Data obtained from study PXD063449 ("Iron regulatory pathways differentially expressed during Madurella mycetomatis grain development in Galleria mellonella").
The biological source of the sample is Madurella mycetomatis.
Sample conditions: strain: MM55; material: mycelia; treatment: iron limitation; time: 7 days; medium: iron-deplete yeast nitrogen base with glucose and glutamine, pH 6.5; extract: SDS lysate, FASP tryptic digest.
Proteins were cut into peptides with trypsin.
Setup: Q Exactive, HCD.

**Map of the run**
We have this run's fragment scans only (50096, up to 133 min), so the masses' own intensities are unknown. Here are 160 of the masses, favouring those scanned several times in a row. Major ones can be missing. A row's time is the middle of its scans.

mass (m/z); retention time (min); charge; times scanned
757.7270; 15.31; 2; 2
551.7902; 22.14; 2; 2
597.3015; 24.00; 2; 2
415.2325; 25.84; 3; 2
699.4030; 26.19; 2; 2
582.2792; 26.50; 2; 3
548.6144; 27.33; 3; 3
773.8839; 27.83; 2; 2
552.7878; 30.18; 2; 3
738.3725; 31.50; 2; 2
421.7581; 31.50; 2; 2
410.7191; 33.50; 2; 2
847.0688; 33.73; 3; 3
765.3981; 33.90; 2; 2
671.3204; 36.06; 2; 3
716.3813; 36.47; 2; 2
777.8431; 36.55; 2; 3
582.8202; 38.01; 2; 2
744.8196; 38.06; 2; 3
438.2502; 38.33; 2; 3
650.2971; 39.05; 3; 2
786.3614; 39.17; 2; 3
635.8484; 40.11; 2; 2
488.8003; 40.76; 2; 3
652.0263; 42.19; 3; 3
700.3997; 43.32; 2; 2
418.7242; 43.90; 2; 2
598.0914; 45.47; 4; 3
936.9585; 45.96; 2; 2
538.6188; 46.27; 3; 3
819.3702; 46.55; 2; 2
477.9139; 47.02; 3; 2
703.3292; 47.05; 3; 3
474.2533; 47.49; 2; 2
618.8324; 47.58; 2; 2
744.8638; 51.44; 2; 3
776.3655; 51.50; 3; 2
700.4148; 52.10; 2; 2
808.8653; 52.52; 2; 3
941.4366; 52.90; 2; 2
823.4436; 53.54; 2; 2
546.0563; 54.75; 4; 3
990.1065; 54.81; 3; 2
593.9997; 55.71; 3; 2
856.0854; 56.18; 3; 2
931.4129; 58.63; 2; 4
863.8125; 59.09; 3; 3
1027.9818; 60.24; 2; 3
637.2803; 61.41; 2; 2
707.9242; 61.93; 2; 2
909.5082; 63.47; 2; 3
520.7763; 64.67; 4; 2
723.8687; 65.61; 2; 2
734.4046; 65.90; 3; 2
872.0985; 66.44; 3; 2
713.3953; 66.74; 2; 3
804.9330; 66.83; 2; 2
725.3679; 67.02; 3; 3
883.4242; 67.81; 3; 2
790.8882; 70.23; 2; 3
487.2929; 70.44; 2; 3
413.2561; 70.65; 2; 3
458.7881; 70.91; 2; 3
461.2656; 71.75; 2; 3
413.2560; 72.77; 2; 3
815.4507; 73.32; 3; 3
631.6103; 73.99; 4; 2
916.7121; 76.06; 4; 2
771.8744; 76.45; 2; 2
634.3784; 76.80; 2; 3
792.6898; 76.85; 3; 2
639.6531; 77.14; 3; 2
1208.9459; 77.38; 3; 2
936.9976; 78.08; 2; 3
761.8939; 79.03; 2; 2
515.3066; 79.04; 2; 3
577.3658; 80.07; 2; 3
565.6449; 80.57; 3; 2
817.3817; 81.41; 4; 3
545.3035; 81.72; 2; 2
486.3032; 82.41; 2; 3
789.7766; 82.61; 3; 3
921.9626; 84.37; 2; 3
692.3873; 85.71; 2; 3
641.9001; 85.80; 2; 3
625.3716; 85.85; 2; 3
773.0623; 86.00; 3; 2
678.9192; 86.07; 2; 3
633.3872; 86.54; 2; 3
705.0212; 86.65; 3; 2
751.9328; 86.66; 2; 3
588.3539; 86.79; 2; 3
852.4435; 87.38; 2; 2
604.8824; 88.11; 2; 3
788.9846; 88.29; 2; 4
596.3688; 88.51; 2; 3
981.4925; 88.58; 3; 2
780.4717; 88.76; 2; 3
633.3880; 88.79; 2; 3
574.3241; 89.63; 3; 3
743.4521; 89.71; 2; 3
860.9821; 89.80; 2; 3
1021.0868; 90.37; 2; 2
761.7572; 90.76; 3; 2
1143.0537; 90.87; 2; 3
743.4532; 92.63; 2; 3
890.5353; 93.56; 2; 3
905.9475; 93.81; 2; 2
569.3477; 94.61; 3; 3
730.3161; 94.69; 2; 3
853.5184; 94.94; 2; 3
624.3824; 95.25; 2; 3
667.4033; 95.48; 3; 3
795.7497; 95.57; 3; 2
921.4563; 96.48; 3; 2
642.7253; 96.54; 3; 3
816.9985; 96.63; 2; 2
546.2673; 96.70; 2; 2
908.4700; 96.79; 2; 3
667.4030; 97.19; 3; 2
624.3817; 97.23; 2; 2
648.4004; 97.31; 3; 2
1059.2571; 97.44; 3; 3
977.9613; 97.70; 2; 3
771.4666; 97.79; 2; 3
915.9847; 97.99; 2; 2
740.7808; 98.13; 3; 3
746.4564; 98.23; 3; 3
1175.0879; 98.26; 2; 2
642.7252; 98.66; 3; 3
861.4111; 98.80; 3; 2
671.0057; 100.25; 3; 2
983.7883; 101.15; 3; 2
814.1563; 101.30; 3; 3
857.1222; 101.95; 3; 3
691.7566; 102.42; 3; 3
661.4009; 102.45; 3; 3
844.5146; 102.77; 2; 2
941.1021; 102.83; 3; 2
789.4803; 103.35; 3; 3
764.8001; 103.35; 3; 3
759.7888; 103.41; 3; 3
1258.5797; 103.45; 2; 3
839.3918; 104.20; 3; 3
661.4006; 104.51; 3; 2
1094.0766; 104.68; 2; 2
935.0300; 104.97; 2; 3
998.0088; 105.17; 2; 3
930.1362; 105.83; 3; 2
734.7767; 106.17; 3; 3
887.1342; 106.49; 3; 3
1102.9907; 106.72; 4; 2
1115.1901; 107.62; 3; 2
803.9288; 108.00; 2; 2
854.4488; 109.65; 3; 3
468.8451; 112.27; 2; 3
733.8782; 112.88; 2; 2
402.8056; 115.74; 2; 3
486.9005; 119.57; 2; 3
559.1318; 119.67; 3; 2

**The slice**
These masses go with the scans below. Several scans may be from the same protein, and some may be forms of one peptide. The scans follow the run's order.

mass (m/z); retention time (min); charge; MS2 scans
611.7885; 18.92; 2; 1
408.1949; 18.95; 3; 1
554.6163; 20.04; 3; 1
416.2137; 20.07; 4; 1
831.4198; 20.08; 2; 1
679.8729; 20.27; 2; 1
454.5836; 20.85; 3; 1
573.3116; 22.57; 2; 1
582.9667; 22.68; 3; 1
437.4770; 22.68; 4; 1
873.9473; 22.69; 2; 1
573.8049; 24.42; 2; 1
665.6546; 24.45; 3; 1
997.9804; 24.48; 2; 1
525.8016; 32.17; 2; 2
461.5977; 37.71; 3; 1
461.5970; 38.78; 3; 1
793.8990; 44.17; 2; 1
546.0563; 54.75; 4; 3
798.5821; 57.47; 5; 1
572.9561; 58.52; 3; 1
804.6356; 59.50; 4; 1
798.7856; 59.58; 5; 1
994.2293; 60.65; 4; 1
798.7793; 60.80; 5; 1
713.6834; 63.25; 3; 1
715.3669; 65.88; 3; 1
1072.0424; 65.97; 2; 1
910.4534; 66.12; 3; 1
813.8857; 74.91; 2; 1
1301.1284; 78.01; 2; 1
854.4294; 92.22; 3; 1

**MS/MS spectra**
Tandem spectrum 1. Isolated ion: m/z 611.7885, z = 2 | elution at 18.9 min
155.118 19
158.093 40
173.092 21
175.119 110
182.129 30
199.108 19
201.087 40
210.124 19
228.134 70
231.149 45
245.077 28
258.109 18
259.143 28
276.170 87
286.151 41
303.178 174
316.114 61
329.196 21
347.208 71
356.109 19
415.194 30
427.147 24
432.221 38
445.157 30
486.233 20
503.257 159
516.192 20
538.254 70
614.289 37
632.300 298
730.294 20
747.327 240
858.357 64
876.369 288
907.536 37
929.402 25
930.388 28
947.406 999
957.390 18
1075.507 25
First choice: FKAEDEAEGAR (very strong)
Source protein: Heat shock 70 kDa protein (MMYC01_202034, A0A175WDC7)
Interpreted peaks:
158.093 → y1-NH3
173.092 → internal AE-CO
175.119 → y1
201.087 → internal AE
245.077 → internal ED
258.109 → internal AEG
259.143 → b2-NH3
276.170 → b2
286.151 → y3-NH3
303.178 → y3
316.114 → internal AED
329.196 → b3-H2O
347.208 → b3
415.194 → y4-NH3
432.221 → y4
445.157 → internal AEDE
486.233 → y5-NH3
503.257 → y5
538.254 → y10++
614.289 → y6-H2O
632.300 → y6
730.294 → y7-NH3
747.327 → y7
858.357 → y8-H2O
876.369 → y8
929.402 → y9-H2O
930.388 → y9-NH3
947.406 → y9
1075.507 → y10

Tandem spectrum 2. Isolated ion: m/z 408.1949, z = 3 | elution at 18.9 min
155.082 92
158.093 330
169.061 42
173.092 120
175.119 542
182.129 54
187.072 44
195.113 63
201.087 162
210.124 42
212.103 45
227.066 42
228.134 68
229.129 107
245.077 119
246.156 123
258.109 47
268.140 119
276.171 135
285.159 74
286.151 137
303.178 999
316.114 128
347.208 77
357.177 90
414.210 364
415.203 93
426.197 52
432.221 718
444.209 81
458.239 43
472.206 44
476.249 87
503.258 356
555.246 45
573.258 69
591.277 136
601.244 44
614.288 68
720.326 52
The same neutral mass as scan 1, in a different charge state and at about the same time. Shared peaks include scan 1's b2, b3, y1, y3, y4 and y5.
First choice: FKAEDEAEGAR (very strong)
Source protein: Heat shock 70 kDa protein (MMYC01_202034, A0A175WDC7)
Interpreted peaks:
158.093 → y1-NH3
169.061 → internal EG-H2O
173.092 → internal AE-CO
175.119 → y1
187.072 → internal EG
201.087 → internal AE
227.066 → internal ED-H2O
229.129 → y2-NH3
245.077 → internal ED
246.156 → y2
258.109 → internal AEG
276.171 → b2
286.151 → y3-NH3
303.178 → y3
316.114 → internal AED
347.208 → b3
414.210 → y4-H2O
432.221 → y4
444.209 → internal KAED
458.239 → b4-H2O
476.249 → b4
503.258 → y5
591.277 → b5
614.288 → y6-H2O
720.326 → b6

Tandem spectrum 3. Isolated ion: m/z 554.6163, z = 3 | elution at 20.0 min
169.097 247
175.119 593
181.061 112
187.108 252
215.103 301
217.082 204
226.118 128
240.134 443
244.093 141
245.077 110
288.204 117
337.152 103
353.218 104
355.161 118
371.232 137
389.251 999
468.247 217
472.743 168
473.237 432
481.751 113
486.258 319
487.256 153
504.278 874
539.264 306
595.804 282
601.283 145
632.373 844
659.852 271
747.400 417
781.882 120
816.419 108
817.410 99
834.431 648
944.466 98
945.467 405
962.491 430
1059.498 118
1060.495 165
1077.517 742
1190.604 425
First choice: VDEKLDQSDKDTLR (very strong)
Source protein: Heat shock 70 kDa protein (MMYC01_202034, A0A175WDC7)
Interpreted peaks:
175.119 → y1
187.108 → a2
215.103 → b2
217.082 → internal DT
244.093 → internal DQ
245.077 → internal DE
288.204 → y2
353.218 → internal EKL-H2O
371.232 → internal EKL
389.251 → y3
472.743 → y8-H2O++
473.237 → y8-NH3++
481.751 → y8++
486.258 → internal DEKL
487.256 → y4-NH3
504.278 → y4
539.264 → y9++
595.804 → y10++
632.373 → y5
659.852 → y11++
747.400 → y6
781.882 → y13++
816.419 → y7-H2O
817.410 → y7-NH3
834.431 → y7
945.467 → y8-NH3
962.491 → y8
1059.498 → y9-H2O
1060.495 → y9-NH3
1077.517 → y9
1190.604 → y10

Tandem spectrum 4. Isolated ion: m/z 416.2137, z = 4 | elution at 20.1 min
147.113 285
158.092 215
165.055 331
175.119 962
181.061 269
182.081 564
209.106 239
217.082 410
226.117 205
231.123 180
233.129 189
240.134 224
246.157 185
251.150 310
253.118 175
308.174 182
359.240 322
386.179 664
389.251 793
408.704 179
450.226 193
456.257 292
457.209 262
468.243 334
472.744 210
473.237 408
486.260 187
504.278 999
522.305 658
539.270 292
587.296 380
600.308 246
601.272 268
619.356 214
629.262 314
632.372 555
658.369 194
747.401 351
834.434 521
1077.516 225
Same neutral mass as scan 3, in a different charge state and at about the same time. Recurring here: scan 3's y1, y3, y4, y5, y6, y7 and y9.
First choice: VDEKLDQSDKDTLR (very strong)
Source protein: Heat shock 70 kDa protein (MMYC01_202034, A0A175WDC7)
Interpreted peaks:
158.092 → y1-NH3
175.119 → y1
217.082 → internal DT
308.174 → y5-NH3++
389.251 → y3
472.744 → y8-H2O++
473.237 → y8-NH3++
486.260 → internal DEKL
504.278 → y4
587.296 → y10-NH3++
632.372 → y5
747.401 → y6
834.434 → y7
1077.516 → y9

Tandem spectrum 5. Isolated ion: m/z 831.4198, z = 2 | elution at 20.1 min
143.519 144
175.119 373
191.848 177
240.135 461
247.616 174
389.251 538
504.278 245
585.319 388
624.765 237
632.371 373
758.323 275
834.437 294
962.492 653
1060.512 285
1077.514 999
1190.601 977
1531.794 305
Same neutral mass as scan 4, in a different charge state and at about the same time. The peaks in common include scan 4's y1, y3, y4, y5, y7 and y9.
First choice: VDEKLDQSDKDTLR (very strong)
Source protein: Heat shock 70 kDa protein (MMYC01_202034, A0A175WDC7)
Interpreted peaks:
175.119 → y1
389.251 → y3
504.278 → y4
585.319 → b5
632.371 → y5
834.437 → y7
962.492 → y8
1077.514 → y9
1190.601 → y10

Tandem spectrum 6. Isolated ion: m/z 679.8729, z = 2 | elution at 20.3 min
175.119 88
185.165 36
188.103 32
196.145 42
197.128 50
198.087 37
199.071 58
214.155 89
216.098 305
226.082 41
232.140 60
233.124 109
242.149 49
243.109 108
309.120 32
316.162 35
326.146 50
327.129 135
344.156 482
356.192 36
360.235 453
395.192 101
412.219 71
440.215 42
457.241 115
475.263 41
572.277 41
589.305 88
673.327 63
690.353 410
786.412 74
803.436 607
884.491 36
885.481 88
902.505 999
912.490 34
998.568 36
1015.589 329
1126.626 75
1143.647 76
First choice: TNQIVITNDKGR (very strong)
Source protein: Heat shock 70 kDa protein (MMYC01_202034, A0A175WDC7)
Interpreted peaks:
175.119 → y1
188.103 → a2
198.087 → b2-H2O
199.071 → b2-NH3
214.155 → internal QI-CO
216.098 → b2
232.140 → y2
242.149 → internal QI
243.109 → internal NQ
316.162 → a3
326.146 → b3-H2O
327.129 → b3-NH3
344.156 → b3
356.192 → internal NQI
360.235 → y3
440.215 → b4-NH3
457.241 → b4
475.263 → y4
572.277 → y5-NH3
589.305 → y5
673.327 → y6-NH3
690.353 → y6
786.412 → y7-NH3
803.436 → y7
884.491 → b8
885.481 → y8-NH3
902.505 → y8
998.568 → y9-NH3
1015.589 → y9
1126.626 → y10-NH3
1143.647 → y10

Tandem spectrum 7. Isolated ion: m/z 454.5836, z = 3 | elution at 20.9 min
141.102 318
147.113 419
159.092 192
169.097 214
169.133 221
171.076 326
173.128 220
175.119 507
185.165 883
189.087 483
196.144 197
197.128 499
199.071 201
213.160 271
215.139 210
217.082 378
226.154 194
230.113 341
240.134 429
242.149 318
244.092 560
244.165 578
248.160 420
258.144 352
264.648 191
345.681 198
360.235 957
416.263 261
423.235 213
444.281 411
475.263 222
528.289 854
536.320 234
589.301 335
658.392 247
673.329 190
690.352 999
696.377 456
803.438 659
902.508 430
First choice: TN[+0.9840]QIVITNDKGR as its M+2 isotope (strong)
Source protein: Heat shock 70 kDa protein (MMYC01_202034, A0A175WDC7)
Interpreted peaks:
175.119 → y1
189.087 → a2
199.071 → b2-H2O
217.082 → b2
345.681 → y6++
360.235 → y3
475.263 → y4
589.301 → y5
673.329 → y6-NH3
690.352 → y6
803.438 → y7
902.508 → y8

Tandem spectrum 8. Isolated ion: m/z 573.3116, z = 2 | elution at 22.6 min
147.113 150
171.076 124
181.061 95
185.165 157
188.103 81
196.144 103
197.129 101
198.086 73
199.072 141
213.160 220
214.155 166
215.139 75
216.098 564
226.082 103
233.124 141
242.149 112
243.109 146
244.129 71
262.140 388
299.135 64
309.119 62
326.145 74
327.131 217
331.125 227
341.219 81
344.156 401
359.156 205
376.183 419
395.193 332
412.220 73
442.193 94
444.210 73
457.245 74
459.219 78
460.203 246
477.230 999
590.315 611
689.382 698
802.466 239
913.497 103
Compared with scan 6, this peptide measures about 213.12 Da lighter. Recurring here: scan 6's b2, b3 and b4. Shifted by that mass: scan 6's y3 to 147.113 (y1 here), y4 to 262.140 (y2 here), y5 to 376.183 (y3 here), y6 to 477.230 (y4 here), y7 to 590.315 (y5 here).
First choice: TNQIVITNDK (very strong)
Source protein: Heat shock 70 kDa protein (MMYC01_202034, A0A175WDC7)
Interpreted peaks:
147.113 → y1
185.165 → internal IV-CO
188.103 → a2
197.129 → internal IT-H2O
198.086 → b2-H2O
199.072 → b2-NH3
213.160 → internal IV
214.155 → internal QI-CO
215.139 → internal IT
216.098 → b2
242.149 → internal QI
243.109 → internal NQ
244.129 → y2-H2O
262.140 → y2
326.145 → b3-H2O
327.131 → b3-NH3
331.125 → internal TND
341.219 → internal QIV
344.156 → b3
359.156 → y3-NH3
376.183 → y3
444.210 → internal ITND
457.245 → b4
459.219 → y4-H2O
460.203 → y4-NH3
477.230 → y4
590.315 → y5
689.382 → y6
802.466 → y7
913.497 → y8-NH3

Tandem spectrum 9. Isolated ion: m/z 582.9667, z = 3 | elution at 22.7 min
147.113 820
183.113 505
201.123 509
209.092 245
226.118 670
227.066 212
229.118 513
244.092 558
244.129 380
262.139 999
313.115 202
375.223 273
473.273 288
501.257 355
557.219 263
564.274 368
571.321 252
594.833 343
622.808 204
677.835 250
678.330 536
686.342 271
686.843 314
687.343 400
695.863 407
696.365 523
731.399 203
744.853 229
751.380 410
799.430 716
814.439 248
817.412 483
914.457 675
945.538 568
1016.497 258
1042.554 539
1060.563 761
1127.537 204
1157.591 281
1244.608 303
First choice: LDQSDKDTLRAEIDK (very strong)
Source protein: Heat shock 70 kDa protein (MMYC01_202034, A0A175WDC7)
Interpreted peaks:
147.113 → y1
201.123 → a2
229.118 → b2
244.092 → internal DQ
244.129 → y2-H2O
262.139 → y2
375.223 → y3
473.273 → y8++
594.833 → y10++
677.835 → b12-H2O++
678.330 → b12-NH3++
686.843 → b12++
687.343 → b12++ 13C
695.863 → y12++
696.365 → y12++ 13C
731.399 → y6
751.380 → y13-NH3++
817.412 → y14++
945.538 → y8
1016.497 → b9
1042.554 → y9-H2O
1060.563 → y9

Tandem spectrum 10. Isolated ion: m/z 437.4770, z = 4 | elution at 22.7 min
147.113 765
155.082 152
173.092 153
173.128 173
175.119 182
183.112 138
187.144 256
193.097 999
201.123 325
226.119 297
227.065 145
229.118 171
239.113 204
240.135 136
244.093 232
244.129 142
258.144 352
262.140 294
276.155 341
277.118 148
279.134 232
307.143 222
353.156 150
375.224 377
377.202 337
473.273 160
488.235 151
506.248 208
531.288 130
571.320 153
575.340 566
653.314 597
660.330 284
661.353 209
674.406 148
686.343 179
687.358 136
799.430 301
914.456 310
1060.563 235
The same neutral mass as scan 9, in a different charge state and at about the same time. The peaks in common include that scan's b2, y1, y2, y3, y8++ and y9.
First choice: LDQSDKDTLRAEIDK (strong)
Source protein: Heat shock 70 kDa protein (MMYC01_202034, A0A175WDC7)
Interpreted peaks:
147.113 → y1
201.123 → a2
229.118 → b2
244.129 → y2-H2O
262.140 → y2
375.224 → y3
473.273 → y8++
1060.563 → y9

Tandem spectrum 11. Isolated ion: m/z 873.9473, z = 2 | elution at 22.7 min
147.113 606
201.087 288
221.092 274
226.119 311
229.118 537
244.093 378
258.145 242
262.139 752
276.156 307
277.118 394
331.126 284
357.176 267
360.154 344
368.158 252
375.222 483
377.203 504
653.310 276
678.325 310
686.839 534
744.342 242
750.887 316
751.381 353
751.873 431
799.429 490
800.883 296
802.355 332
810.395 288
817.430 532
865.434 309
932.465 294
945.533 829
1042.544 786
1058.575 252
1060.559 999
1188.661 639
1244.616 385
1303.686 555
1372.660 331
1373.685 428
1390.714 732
The same neutral mass as scan 10, at another charge and at about the same time. The peaks in common include that scan's b2, y1, y2, y3 and y9.
First choice: LDQSDKDTLRAEIDK (very strong)
Source protein: Heat shock 70 kDa protein (MMYC01_202034, A0A175WDC7)
Interpreted peaks:
147.113 → y1
201.087 → internal AE
229.118 → b2
244.093 → internal DQ
262.139 → y2
331.126 → internal DQS
357.176 → b3
375.222 → y3
678.325 → b12-NH3++
686.839 → b12++
750.887 → y13-H2O++
751.381 → y13-NH3++
802.355 → b7
865.434 → parent-NH3++
945.533 → y8
1042.544 → y9-H2O
1060.559 → y9
1188.661 → y10
1303.686 → y11
1372.660 → b12
1373.685 → y12-NH3
1390.714 → y12

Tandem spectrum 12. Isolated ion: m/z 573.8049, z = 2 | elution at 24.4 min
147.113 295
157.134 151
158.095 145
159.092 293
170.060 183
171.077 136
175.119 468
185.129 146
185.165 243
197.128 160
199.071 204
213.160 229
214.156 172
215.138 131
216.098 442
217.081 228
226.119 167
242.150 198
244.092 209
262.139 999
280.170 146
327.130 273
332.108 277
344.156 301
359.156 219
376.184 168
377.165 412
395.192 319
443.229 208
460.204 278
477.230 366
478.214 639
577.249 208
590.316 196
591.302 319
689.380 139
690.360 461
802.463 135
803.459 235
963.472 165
Relative to scan 8, the neutral mass is about 0.99 Da heavier. Shared peaks include scan 8's b2, b3, y1 and y2. Shifted by that mass: that scan's y3 to 377.165, y4 to 478.214, y5 to 591.302, y6 to 690.360, y7 to 803.459.
First choice: TNQIVITN[+0.9840]DK (moderate)
Source protein: Heat shock 70 kDa protein (MMYC01_202034, A0A175WDC7), if the peptide is right
Interpreted peaks:
147.113 → y1
185.165 → internal IV-CO
197.128 → internal IT-H2O
199.071 → b2-NH3
213.160 → internal IV
214.156 → internal QI-CO
215.138 → internal IT
216.098 → b2
217.081 → internal TN[+0.9840]
242.150 → internal QI
262.139 → y2
327.130 → b3-NH3
332.108 → internal TN[+0.9840]D
344.156 → b3
359.156 → y3-H2O
377.165 → y3
460.204 → y4-H2O
478.214 → y4
591.302 → y5
690.360 → y6
803.459 → y7

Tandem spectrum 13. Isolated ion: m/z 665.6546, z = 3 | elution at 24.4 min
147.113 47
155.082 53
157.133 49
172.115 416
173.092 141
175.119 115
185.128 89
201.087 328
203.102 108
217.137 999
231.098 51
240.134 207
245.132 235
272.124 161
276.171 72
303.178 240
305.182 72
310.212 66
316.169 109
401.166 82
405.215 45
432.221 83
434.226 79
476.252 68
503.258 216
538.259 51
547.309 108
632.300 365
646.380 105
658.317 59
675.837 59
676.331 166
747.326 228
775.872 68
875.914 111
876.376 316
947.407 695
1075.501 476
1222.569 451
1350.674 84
Compared with scan 2, this peptide measures about 772.38 Da heavier. Recurring here: that scan's y1, y3, y4 and y5.
First choice: MLAEAEKFKAEDEAEGAR (very strong)
Source protein: Heat shock 70 kDa protein (MMYC01_202034, A0A175WDC7)
Interpreted peaks:
157.133 → internal LA-CO
173.092 → internal AE-CO
175.119 → y1
185.128 → internal LA
201.087 → internal AE
217.137 → a2
245.132 → b2
272.124 → internal AEA
276.171 → internal KF
303.178 → y3
316.169 → b3
401.166 → internal AEAE
405.215 → internal EKF
432.221 → y4
476.252 → internal AEKF
503.258 → y5
538.259 → y10++
632.300 → y6
675.837 → y12++
747.326 → y7
775.872 → y14++
875.914 → y16++
876.376 → y8
947.407 → y9
1075.501 → y10
1222.569 → y11
1350.674 → y12

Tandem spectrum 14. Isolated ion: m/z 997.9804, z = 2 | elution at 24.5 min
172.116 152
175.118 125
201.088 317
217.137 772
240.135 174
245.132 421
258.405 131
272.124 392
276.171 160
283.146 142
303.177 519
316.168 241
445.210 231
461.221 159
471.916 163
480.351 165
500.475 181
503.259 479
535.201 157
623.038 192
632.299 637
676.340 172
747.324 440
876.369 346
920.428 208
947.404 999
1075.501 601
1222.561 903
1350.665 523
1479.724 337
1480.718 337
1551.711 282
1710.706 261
The same neutral mass as scan 13, in a different charge state and at about the same time. Recurring here: that scan's y5, y6, y7, y8, y9, y10, y11 and y12.
First choice: MLAEAEKFKAEDEAEGAR (very strong)
Source protein: Heat shock 70 kDa protein (MMYC01_202034, A0A175WDC7)
Interpreted peaks:
175.118 → y1
201.088 → internal AE
217.137 → a2
245.132 → b2
272.124 → internal AEA
276.171 → internal KF
303.177 → y3
316.168 → b3
445.210 → b4
503.259 → y5
632.299 → y6
747.324 → y7
876.369 → y8
947.404 → y9
1075.501 → y10
1222.561 → y11
1350.665 → y12

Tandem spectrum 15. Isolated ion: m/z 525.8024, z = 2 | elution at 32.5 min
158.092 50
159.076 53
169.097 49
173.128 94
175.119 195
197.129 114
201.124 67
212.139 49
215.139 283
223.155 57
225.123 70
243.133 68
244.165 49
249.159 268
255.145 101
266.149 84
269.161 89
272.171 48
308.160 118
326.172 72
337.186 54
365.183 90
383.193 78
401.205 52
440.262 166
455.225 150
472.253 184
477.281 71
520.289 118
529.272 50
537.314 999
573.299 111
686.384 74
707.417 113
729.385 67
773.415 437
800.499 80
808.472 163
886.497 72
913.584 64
First choice: ELTGIPPAPR (very strong)
Source protein: Heat shock 70 kDa protein (MMYC01_202034, A0A175WDC7)
Interpreted peaks:
158.092 → y1-NH3
159.076 → internal TG
169.097 → internal PA
175.119 → y1
215.139 → a2
225.123 → b2-H2O
243.133 → b2
255.145 → y2-NH3
266.149 → internal PPA
269.161 → y5++
272.171 → y2
326.172 → b3-H2O
383.193 → b4-H2O
401.205 → b4
440.262 → y4
520.289 → y5-NH3
537.314 → y5
707.417 → y7
808.472 → y8

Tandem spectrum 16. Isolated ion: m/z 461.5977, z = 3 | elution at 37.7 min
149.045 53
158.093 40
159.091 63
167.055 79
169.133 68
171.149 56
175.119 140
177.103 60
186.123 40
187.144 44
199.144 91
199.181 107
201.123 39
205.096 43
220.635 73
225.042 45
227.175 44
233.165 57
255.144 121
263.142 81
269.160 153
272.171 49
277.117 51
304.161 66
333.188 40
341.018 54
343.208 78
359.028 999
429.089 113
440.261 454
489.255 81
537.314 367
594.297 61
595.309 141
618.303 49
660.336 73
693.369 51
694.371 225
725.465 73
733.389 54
Compared with scan 15, the neutral mass is about 332.18 Da heavier. Shared peaks include scan 15's y1, y2, y4, y5 and y5++. Shifted by that mass: scan 15's b4 to 733.389 (b7 here).
First choice: GKFELTGIPPAPR (very strong)
Source protein: Heat shock 70 kDa protein (MMYC01_202034, A0A175WDC7)
Interpreted peaks:
158.093 → y1-NH3
175.119 → y1
186.123 → b2
220.635 → y4++
255.144 → y2-NH3
269.160 → y5++
272.171 → y2
333.188 → b3
343.208 → y3
440.261 → y4
537.314 → y5
733.389 → b7

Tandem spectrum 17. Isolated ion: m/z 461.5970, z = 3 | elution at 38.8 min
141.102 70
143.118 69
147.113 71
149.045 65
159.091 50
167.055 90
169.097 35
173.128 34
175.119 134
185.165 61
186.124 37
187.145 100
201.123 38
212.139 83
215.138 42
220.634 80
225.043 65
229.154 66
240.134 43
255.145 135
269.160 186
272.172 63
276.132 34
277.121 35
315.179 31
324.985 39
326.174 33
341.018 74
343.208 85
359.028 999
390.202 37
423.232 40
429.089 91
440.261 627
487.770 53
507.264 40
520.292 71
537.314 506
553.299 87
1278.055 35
Same precursor as scan 16. The peaks in common include scan 16's b2, y1, y2, y3, y4, y4++, y5 and y5++.
First choice: GKFELTGIPPAPR (very strong)
Source protein: Heat shock 70 kDa protein (MMYC01_202034, A0A175WDC7)
Interpreted peaks:
169.097 → b2-NH3
175.119 → y1
186.124 → b2
187.145 → internal LT-CO
215.138 → internal LT
220.634 → y4++
255.145 → y2-NH3
269.160 → y5++
272.172 → y2
315.179 → b3-H2O
343.208 → y3
390.202 → internal FEL
423.232 → y4-NH3
440.261 → y4
520.292 → y5-NH3
537.314 → y5

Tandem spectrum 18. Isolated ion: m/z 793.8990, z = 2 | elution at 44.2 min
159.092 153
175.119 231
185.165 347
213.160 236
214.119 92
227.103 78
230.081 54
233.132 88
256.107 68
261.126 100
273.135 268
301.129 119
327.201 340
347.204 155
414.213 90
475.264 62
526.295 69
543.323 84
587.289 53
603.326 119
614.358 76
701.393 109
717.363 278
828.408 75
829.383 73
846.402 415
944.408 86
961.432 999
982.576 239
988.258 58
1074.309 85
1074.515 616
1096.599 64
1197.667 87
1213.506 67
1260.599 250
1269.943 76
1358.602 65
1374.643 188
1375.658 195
First choice: IVNWLDENQQATR (very strong)
Source protein: Heat shock 70 kDa protein (MMYC01_202034, A0A175WDC7)
Interpreted peaks:
159.092 → imm. W
175.119 → y1
185.165 → a2
213.160 → b2
214.119 → internal VN
273.135 → internal NW-CO
301.129 → internal NW
327.201 → b3
347.204 → y3
414.213 → internal NWL
475.264 → y4
603.326 → y5
717.363 → y6
829.383 → y7-NH3
846.402 → y7
944.408 → y8-NH3
961.432 → y8
1074.515 → y9
1260.599 → y10
1374.643 → y11

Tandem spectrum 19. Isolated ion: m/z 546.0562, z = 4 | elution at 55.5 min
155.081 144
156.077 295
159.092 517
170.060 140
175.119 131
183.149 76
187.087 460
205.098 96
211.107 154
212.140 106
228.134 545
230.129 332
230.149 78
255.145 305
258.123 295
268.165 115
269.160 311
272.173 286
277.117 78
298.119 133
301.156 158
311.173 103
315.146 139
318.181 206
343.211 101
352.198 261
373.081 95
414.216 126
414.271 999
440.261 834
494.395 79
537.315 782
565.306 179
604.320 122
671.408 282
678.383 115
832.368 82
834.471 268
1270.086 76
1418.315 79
Compared with scan 16, the neutral mass is about 798.42 Da heavier. The peaks in common include that scan's y1, y2, y3, y4, y5 and y5++.
First choice: TKDNNLLGKFELTGIPPAPR (strong)
Source protein: Heat shock 70 kDa protein (MMYC01_202034, A0A175WDC7)
Interpreted peaks:
175.119 → y1
212.140 → b2-H2O
230.149 → b2
255.145 → y2-NH3
268.165 → internal GIP
269.160 → y5++
272.173 → y2
343.211 → y3
440.261 → y4
537.315 → y5

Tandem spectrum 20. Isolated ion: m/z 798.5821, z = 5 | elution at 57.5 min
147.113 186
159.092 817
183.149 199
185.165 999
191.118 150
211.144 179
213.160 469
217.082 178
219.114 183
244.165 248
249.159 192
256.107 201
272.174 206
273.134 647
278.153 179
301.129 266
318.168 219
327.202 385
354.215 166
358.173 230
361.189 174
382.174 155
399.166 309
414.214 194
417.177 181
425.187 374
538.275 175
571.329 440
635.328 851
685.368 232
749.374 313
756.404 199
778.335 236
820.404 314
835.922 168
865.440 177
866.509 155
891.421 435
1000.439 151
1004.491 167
First choice: IVNWLDENQQATREEYEEHQKELEGVANPIM[+15.9949]MK as its M+1 isotope (moderate) or IVNWLDENQQATREEYEEHQKELEGVANPIMM[+15.9949]K as its M+1 isotope (very weak) or IVNWLDEN[+0.9840]QQATREEYEEHQKELEGVANPIM[+15.9949]MK (very weak)
Source protein: Heat shock 70 kDa protein (MMYC01_202034, A0A175WDC7)
Interpreted peaks for the first candidate:
147.113 → y1
159.092 → imm. W
183.149 → internal PI-CO
185.165 → a2
211.144 → internal PI
213.160 → b2
273.134 → internal NW-CO
278.153 → y2
301.129 → internal NW
318.168 → y5++
327.202 → b3
361.189 → y3-CH4SO
414.214 → internal NWL
425.187 → y3
538.275 → y4
571.329 → y5-CH4SO
635.328 → y5
685.368 → y6-CH4SO
749.374 → y6
756.404 → y7-CH4SO
820.404 → y7

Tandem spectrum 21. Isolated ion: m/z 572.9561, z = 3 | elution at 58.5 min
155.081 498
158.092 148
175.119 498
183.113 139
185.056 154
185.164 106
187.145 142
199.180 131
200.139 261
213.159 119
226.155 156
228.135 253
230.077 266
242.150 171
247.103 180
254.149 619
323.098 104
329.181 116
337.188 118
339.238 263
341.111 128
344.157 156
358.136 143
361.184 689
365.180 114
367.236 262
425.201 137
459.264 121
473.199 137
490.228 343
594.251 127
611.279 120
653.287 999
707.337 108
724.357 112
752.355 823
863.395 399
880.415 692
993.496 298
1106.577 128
First choice: DNQPGVLIQVYEGER (very strong)
Source protein: Heat shock 70 kDa protein (MMYC01_202034, A0A175WDC7)
Interpreted peaks:
155.081 → internal PG
158.092 → y1-NH3
175.119 → y1
185.164 → internal VL-CO
200.139 → internal QV-CO
213.159 → internal VL
228.135 → internal QV
230.077 → b2
242.150 → internal IQ
254.149 → internal PGV
341.111 → b3-NH3
344.157 → y3-NH3
358.136 → b3
361.184 → y3
367.236 → internal PGVL
473.199 → y4-NH3
490.228 → y4
594.251 → b6-NH3
611.279 → b6
653.287 → y5
707.337 → b7-NH3
724.357 → b7
752.355 → y6
863.395 → y7-NH3
880.415 → y7
993.496 → y8
1106.577 → y9

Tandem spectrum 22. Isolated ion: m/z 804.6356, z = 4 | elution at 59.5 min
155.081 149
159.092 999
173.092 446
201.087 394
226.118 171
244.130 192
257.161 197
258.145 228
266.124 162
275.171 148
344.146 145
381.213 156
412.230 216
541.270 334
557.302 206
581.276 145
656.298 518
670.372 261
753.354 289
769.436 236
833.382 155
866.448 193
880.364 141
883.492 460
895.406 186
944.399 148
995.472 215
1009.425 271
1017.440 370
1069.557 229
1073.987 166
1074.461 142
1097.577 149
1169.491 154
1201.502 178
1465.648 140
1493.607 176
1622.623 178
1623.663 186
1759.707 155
First choice: AEIDKIVNWLDENQQATREEYEEHQK (strong)
Source protein: Heat shock 70 kDa protein (MMYC01_202034, A0A175WDC7)
Interpreted peaks:
159.092 → imm. W
173.092 → a2
201.087 → b2
244.130 → internal DK
257.161 → y2-H2O
258.145 → y2-NH3
266.124 → internal HQ
275.171 → y2
412.230 → y3
541.270 → y4
557.302 → b5
670.372 → b6
769.436 → b7
833.382 → y6
866.448 → b8-NH3
883.492 → b8
895.406 → y14++
944.399 → y7-H2O
1017.440 → y16++
1069.557 → b9
1073.987 → y17++

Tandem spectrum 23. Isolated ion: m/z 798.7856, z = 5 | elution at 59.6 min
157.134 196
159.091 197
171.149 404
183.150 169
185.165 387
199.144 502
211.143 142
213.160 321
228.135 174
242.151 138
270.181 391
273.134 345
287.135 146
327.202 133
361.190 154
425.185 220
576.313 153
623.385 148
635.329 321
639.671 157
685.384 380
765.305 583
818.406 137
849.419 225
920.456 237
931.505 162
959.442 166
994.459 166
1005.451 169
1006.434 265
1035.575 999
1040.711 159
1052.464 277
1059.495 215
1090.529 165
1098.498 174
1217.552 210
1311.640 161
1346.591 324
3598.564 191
First choice: IVNWLDENQQATREEYEEHQKELEGVANPIMM[+15.9949]K as its M+2 isotope (very weak) or IVNWLDENQQATREEYEEHQKELEGVANPIM[+15.9949]MK as its M+2 isotope (very weak)
Source protein: Heat shock 70 kDa protein (MMYC01_202034, A0A175WDC7), if the peptide is right
Interpreted peaks for the first candidate:
159.091 → imm. W
185.165 → a2
213.160 → b2
228.135 → internal GVA
327.202 → b3
361.190 → y3-CH4SO
425.185 → y3
635.329 → y5
849.419 → b14++
959.442 → y24+++
1311.640 → b11

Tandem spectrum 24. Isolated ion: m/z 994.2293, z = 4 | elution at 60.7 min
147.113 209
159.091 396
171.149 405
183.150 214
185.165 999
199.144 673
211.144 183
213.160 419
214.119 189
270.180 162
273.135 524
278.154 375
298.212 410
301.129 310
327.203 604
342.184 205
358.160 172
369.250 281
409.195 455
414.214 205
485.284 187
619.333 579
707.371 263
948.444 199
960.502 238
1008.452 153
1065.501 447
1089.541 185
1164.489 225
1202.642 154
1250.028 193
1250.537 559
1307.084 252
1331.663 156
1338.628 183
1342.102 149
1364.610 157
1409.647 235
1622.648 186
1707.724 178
First choice: IVNWLDENQQATREEYEEHQKELEGVANPIMMK as its M+2 isotope (strong)
Source protein: Heat shock 70 kDa protein (MMYC01_202034, A0A175WDC7)
Interpreted peaks:
147.113 → y1
159.091 → imm. W
185.165 → a2
213.160 → b2
278.154 → y2
327.203 → b3
342.184 → internal PIM
358.160 → internal LDE
409.195 → y3
414.214 → internal NWL
619.333 → y5
960.502 → y9
1089.541 → y10
1202.642 → y11
1331.663 → y12

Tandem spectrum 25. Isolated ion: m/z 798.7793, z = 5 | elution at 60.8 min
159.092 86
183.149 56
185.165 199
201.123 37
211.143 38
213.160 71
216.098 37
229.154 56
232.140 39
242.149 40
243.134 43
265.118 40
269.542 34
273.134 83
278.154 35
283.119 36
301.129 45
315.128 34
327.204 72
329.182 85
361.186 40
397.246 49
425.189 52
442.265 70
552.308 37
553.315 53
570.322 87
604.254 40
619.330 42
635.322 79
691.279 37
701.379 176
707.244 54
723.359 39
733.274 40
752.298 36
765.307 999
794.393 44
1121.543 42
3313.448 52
First choice: IVNWLDEN[+0.9840]QQATREEYEEHQKELEGVANPIM[+15.9949]MK as its M+1 isotope (very weak) or IVNWLDENQQATREEYEEHQKELEGVAN[+0.9840]PIM[+15.9949]MK as its M+1 isotope (very weak) or IVNWLDENQQATREEYEEHQ[+0.9840]KELEGVANPIM[+15.9949]MK as its M+1 isotope (very weak) or IVNWLDENQ[+0.9840]QATREEYEEHQKELEGVANPIM[+15.9949]MK as its M+1 isotope (very weak)
Source protein: Heat shock 70 kDa protein (MMYC01_202034, A0A175WDC7), if the peptide is right
Interpreted peaks for the first candidate:
159.092 → imm. W
185.165 → a2
213.160 → b2
278.154 → y2
327.204 → b3
425.189 → y3
635.322 → y5

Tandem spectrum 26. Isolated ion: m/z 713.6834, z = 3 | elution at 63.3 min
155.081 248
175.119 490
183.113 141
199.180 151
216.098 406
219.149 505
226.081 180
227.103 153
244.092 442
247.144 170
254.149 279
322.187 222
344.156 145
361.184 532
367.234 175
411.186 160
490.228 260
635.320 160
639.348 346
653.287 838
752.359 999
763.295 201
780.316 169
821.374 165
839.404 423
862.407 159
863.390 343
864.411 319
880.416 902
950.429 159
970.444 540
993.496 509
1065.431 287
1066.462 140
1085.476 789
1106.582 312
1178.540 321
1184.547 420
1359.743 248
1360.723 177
Against scan 21, the neutral mass is about 422.18 Da heavier. Shared peaks include scan 21's y1, y3, y4, y5, y6, y7, y8 and y9. Shifted by that mass: scan 21's b3 to 780.316 (b7 here).
First choice: STFSDNQPGVLIQVYEGER (very strong)
Source protein: Heat shock 70 kDa protein (MMYC01_202034, A0A175WDC7)
Interpreted peaks:
155.081 → internal PG
175.119 → y1
254.149 → internal PGV
344.156 → y3-NH3
361.184 → y3
367.234 → internal PGVL
490.228 → y4
653.287 → y5
752.359 → y6
763.295 → b7-NH3
780.316 → b7
862.407 → y7-H2O
863.390 → y7-NH3
880.416 → y7
993.496 → y8
1106.582 → y9
1359.743 → y12

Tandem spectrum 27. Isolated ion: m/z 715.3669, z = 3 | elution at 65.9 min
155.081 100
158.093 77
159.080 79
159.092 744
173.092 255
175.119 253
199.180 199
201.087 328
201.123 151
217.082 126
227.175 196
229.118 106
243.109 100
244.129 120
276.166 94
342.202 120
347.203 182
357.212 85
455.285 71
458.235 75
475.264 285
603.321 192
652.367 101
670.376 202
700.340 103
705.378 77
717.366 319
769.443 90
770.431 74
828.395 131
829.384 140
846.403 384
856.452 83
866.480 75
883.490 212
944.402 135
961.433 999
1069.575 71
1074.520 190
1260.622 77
First choice: AEIDKIVNWLDENQQATR as its M+1 isotope (very strong)
Source protein: Heat shock 70 kDa protein (MMYC01_202034, A0A175WDC7)
Interpreted peaks:
158.093 → y1-NH3
159.092 → imm. W
173.092 → a2
175.119 → y1
201.087 → b2
201.123 → internal ID-CO
229.118 → internal ID
243.109 → internal NQ
244.129 → internal DK
276.166 → y2
347.203 → y3
357.212 → internal IDK
458.235 → y4-NH3
475.264 → y4
603.321 → y5
652.367 → b6-H2O
670.376 → b6
700.340 → y6-NH3
717.366 → y6
769.443 → b7
828.395 → y7-H2O
829.384 → y7-NH3
846.403 → y7
883.490 → b8
944.402 → y8-NH3
961.433 → y8
1069.575 → b9
1074.520 → y9

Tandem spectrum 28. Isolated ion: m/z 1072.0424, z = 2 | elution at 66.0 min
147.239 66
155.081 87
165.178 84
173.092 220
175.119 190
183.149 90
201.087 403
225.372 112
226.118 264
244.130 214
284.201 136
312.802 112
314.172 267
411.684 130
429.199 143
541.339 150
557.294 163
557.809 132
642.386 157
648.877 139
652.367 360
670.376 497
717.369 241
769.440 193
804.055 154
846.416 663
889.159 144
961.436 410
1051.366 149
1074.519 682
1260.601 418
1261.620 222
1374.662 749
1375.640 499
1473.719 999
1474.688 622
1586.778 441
Against scan 18, the neutral mass is about 556.29 Da heavier. Shared peaks include scan 18's y1, y6, y7, y8, y9 and y10. Moved by the same mass: scan 18's b2 to 769.440 (b7 here).
First choice: AEIDKIVNWLDENQQATR (very strong)
Source protein: Heat shock 70 kDa protein (MMYC01_202034, A0A175WDC7)
Interpreted peaks:
173.092 → a2
175.119 → y1
201.087 → b2
244.130 → internal DK
314.172 → b3
429.199 → b4
557.294 → b5
642.386 → a6
652.367 → b6-H2O
670.376 → b6
717.369 → y6
769.440 → b7
846.416 → y7
961.436 → y8
1074.519 → y9
1260.601 → y10
1473.719 → y12

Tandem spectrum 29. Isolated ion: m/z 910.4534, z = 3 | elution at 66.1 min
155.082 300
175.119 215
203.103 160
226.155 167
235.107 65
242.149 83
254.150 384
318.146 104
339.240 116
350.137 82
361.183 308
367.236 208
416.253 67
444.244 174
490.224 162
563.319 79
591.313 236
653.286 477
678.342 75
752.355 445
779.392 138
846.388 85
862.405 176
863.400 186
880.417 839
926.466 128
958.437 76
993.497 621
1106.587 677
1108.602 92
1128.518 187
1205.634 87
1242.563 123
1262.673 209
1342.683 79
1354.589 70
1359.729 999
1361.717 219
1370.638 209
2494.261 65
Against scan 26, the neutral mass is about 590.31 Da heavier. Recurring here: scan 26's y3, y4, y5, y6, y7, y8, y9 and y12. Shifted by that mass: scan 26's b7 to 1370.638 (b12 here).
First choice: KSEVFSTFSDNQPGVLIQVYEGER (very strong)
Source protein: Heat shock 70 kDa protein (MMYC01_202034, A0A175WDC7)
Interpreted peaks:
155.082 → internal PG
175.119 → y1
235.107 → internal FS
242.149 → internal IQ
254.150 → internal PGV
318.146 → y5-H2O++
350.137 → internal FSD
361.183 → y3
367.236 → internal PGVL
416.253 → a4
444.244 → b4
490.224 → y4
563.319 → a5
591.313 → b5
653.286 → y5
678.342 → b6
752.355 → y6
779.392 → b7
862.405 → y7-H2O
863.400 → y7-NH3
880.417 → y7
926.466 → b8
993.497 → y8
1106.587 → y9
1128.518 → b10
1242.563 → b11
1262.673 → y11
1342.683 → y12-NH3
1359.729 → y12
1370.638 → b12

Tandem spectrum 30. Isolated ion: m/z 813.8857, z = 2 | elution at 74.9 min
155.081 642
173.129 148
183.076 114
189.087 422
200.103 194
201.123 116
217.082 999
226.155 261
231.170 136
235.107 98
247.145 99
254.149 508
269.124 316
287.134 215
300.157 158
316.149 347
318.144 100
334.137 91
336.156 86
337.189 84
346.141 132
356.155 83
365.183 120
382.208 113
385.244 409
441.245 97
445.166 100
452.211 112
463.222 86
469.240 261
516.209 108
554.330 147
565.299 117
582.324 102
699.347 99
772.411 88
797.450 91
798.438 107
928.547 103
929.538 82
First choice: SEVFSTFSDNQPGVL (moderate)
Source protein: Heat shock 70 kDa protein (MMYC01_202034, A0A175WDC7), if the peptide is right
Interpreted peaks:
189.087 → a2
217.082 → b2
231.170 → y2
254.149 → internal PGV
316.149 → b3
318.144 → internal FST-H2O
336.156 → internal FST
382.208 → internal QPGV
385.244 → y4
445.166 → internal SDNQ
463.222 → b4

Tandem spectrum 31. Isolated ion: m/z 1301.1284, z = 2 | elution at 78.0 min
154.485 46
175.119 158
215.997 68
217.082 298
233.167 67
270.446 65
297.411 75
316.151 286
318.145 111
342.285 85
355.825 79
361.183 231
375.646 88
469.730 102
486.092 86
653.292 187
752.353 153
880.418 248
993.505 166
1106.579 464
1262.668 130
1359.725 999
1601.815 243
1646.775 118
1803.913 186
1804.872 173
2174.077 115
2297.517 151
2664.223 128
Against scan 29, the neutral mass is about 128.10 Da lighter. Shared peaks include scan 29's y3, y5, y6, y7, y8, y9, y11 and y12. Shifted by that mass: scan 29's b4 to 316.151 (b3 here).
First choice: SEVFSTFSDNQPGVLIQVYEGER (very strong)
Source protein: Heat shock 70 kDa protein (MMYC01_202034, A0A175WDC7)
Interpreted peaks:
175.119 → y1
217.082 → b2
316.151 → b3
361.183 → y3
653.292 → y5
752.353 → y6
880.418 → y7
993.505 → y8
1106.579 → y9
1262.668 → y11
1359.725 → y12
1601.815 → y14
1803.913 → y16

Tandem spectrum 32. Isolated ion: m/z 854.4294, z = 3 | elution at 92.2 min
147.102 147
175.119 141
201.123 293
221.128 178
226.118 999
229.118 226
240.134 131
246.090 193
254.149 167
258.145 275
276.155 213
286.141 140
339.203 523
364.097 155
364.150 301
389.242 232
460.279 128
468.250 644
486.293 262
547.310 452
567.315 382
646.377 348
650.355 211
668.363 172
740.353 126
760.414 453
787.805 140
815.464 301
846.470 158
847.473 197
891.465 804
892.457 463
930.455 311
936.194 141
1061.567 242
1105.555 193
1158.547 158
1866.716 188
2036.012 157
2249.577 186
First choice: GVPQIEVTFDLDAN[+0.9840]GIMNVSALEK (strong) or GVPQ[+0.9840]IEVTFDLDANGIMNVSALEK (very weak)
Source protein: Heat shock 70 kDa protein (MMYC01_202034, A0A175WDC7)
Interpreted peaks for the first candidate:
254.149 → b3
258.145 → y2-H2O
276.155 → y2
286.141 → internal N[+0.9840]GI
339.203 → internal PQI
364.150 → internal TFD
389.242 → y3
460.279 → y4
547.310 → y5
567.315 → internal PQIEV
646.377 → y6
668.363 → internal PQIEVT
760.414 → y7
891.465 → y8
1061.567 → y10

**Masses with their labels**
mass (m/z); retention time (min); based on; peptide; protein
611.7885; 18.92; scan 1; FKAEDEAEGAR; Heat shock 70 kDa protein (A0A175WDC7)
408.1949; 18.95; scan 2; FKAEDEAEGAR; Heat shock 70 kDa protein (A0A175WDC7)
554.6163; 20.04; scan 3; VDEKLDQSDKDTLR; Heat shock 70 kDa protein (A0A175WDC7)
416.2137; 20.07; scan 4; VDEKLDQSDKDTLR; Heat shock 70 kDa protein (A0A175WDC7)
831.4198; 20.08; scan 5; VDEKLDQSDKDTLR; Heat shock 70 kDa protein (A0A175WDC7)
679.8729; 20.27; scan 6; TNQIVITNDKGR; Heat shock 70 kDa protein (A0A175WDC7)
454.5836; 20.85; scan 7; TN[+0.9840]QIVITNDKGR as its M+2 isotope; Heat shock 70 kDa protein (A0A175WDC7)
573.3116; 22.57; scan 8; TNQIVITNDK; Heat shock 70 kDa protein (A0A175WDC7)
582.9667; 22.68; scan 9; LDQSDKDTLRAEIDK; Heat shock 70 kDa protein (A0A175WDC7)
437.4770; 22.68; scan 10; LDQSDKDTLRAEIDK; Heat shock 70 kDa protein (A0A175WDC7)
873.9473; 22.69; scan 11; LDQSDKDTLRAEIDK; Heat shock 70 kDa protein (A0A175WDC7)
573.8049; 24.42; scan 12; TNQIVITN[+0.9840]DK (uncertain); Heat shock 70 kDa protein (A0A175WDC7), if the peptide is right
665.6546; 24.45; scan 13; MLAEAEKFKAEDEAEGAR; Heat shock 70 kDa protein (A0A175WDC7)
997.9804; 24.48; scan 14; MLAEAEKFKAEDEAEGAR; Heat shock 70 kDa protein (A0A175WDC7)
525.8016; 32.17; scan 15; ELTGIPPAPR; Heat shock 70 kDa protein (A0A175WDC7)
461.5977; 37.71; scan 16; GKFELTGIPPAPR; Heat shock 70 kDa protein (A0A175WDC7)
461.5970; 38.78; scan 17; GKFELTGIPPAPR; Heat shock 70 kDa protein (A0A175WDC7)
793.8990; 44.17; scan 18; IVNWLDENQQATR; Heat shock 70 kDa protein (A0A175WDC7)
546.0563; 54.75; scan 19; TKDNNLLGKFELTGIPPAPR; Heat shock 70 kDa protein (A0A175WDC7)
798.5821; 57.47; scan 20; IVNWLDENQQATREEYEEHQKELEGVANPIM[+15.9949]MK as its M+1 isotope (modification uncertain); Heat shock 70 kDa protein (A0A175WDC7)
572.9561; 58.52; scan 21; DNQPGVLIQVYEGER; Heat shock 70 kDa protein (A0A175WDC7)
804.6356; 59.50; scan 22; AEIDKIVNWLDENQQATREEYEEHQK; Heat shock 70 kDa protein (A0A175WDC7)
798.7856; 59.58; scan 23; IVNWLDENQQATREEYEEHQKELEGVANPIMM[+15.9949]K as its M+2 isotope (only a guess); Heat shock 70 kDa protein (A0A175WDC7), if the peptide is right
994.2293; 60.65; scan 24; IVNWLDENQQATREEYEEHQKELEGVANPIMMK as its M+2 isotope; Heat shock 70 kDa protein (A0A175WDC7)
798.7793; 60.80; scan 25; IVNWLDEN[+0.9840]QQATREEYEEHQKELEGVANPIM[+15.9949]MK as its M+1 isotope (only a guess); Heat shock 70 kDa protein (A0A175WDC7), if the peptide is right
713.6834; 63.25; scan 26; STFSDNQPGVLIQVYEGER; Heat shock 70 kDa protein (A0A175WDC7)
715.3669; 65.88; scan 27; AEIDKIVNWLDENQQATR as its M+1 isotope; Heat shock 70 kDa protein (A0A175WDC7)
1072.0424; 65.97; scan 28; AEIDKIVNWLDENQQATR; Heat shock 70 kDa protein (A0A175WDC7)
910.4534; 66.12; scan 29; KSEVFSTFSDNQPGVLIQVYEGER; Heat shock 70 kDa protein (A0A175WDC7)
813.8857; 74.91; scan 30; SEVFSTFSDNQPGVL (uncertain); Heat shock 70 kDa protein (A0A175WDC7), if the peptide is right
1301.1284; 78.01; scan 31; SEVFSTFSDNQPGVLIQVYEGER; Heat shock 70 kDa protein (A0A175WDC7)
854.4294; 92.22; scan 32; GVPQIEVTFDLDAN[+0.9840]GIMNVSALEK; Heat shock 70 kDa protein (A0A175WDC7)

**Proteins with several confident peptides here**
- Scans 1, 2, 3, 4, 5, 6, 7, 8, 9, 10, 11, 13, 14, 15, 16, 17, 18, 19, 20, 21, 22, 24, 26, 27, 28, 29, 31 and 32: 18 peptides of Heat shock 70 kDa protein (MMYC01_202034, A0A175WDC7). These scans cover residues 413-436, 439-482, 487-498, 507-524 and 547-598 of its 639 residues. Scans 12, 23, 25 and 30 may belong here too.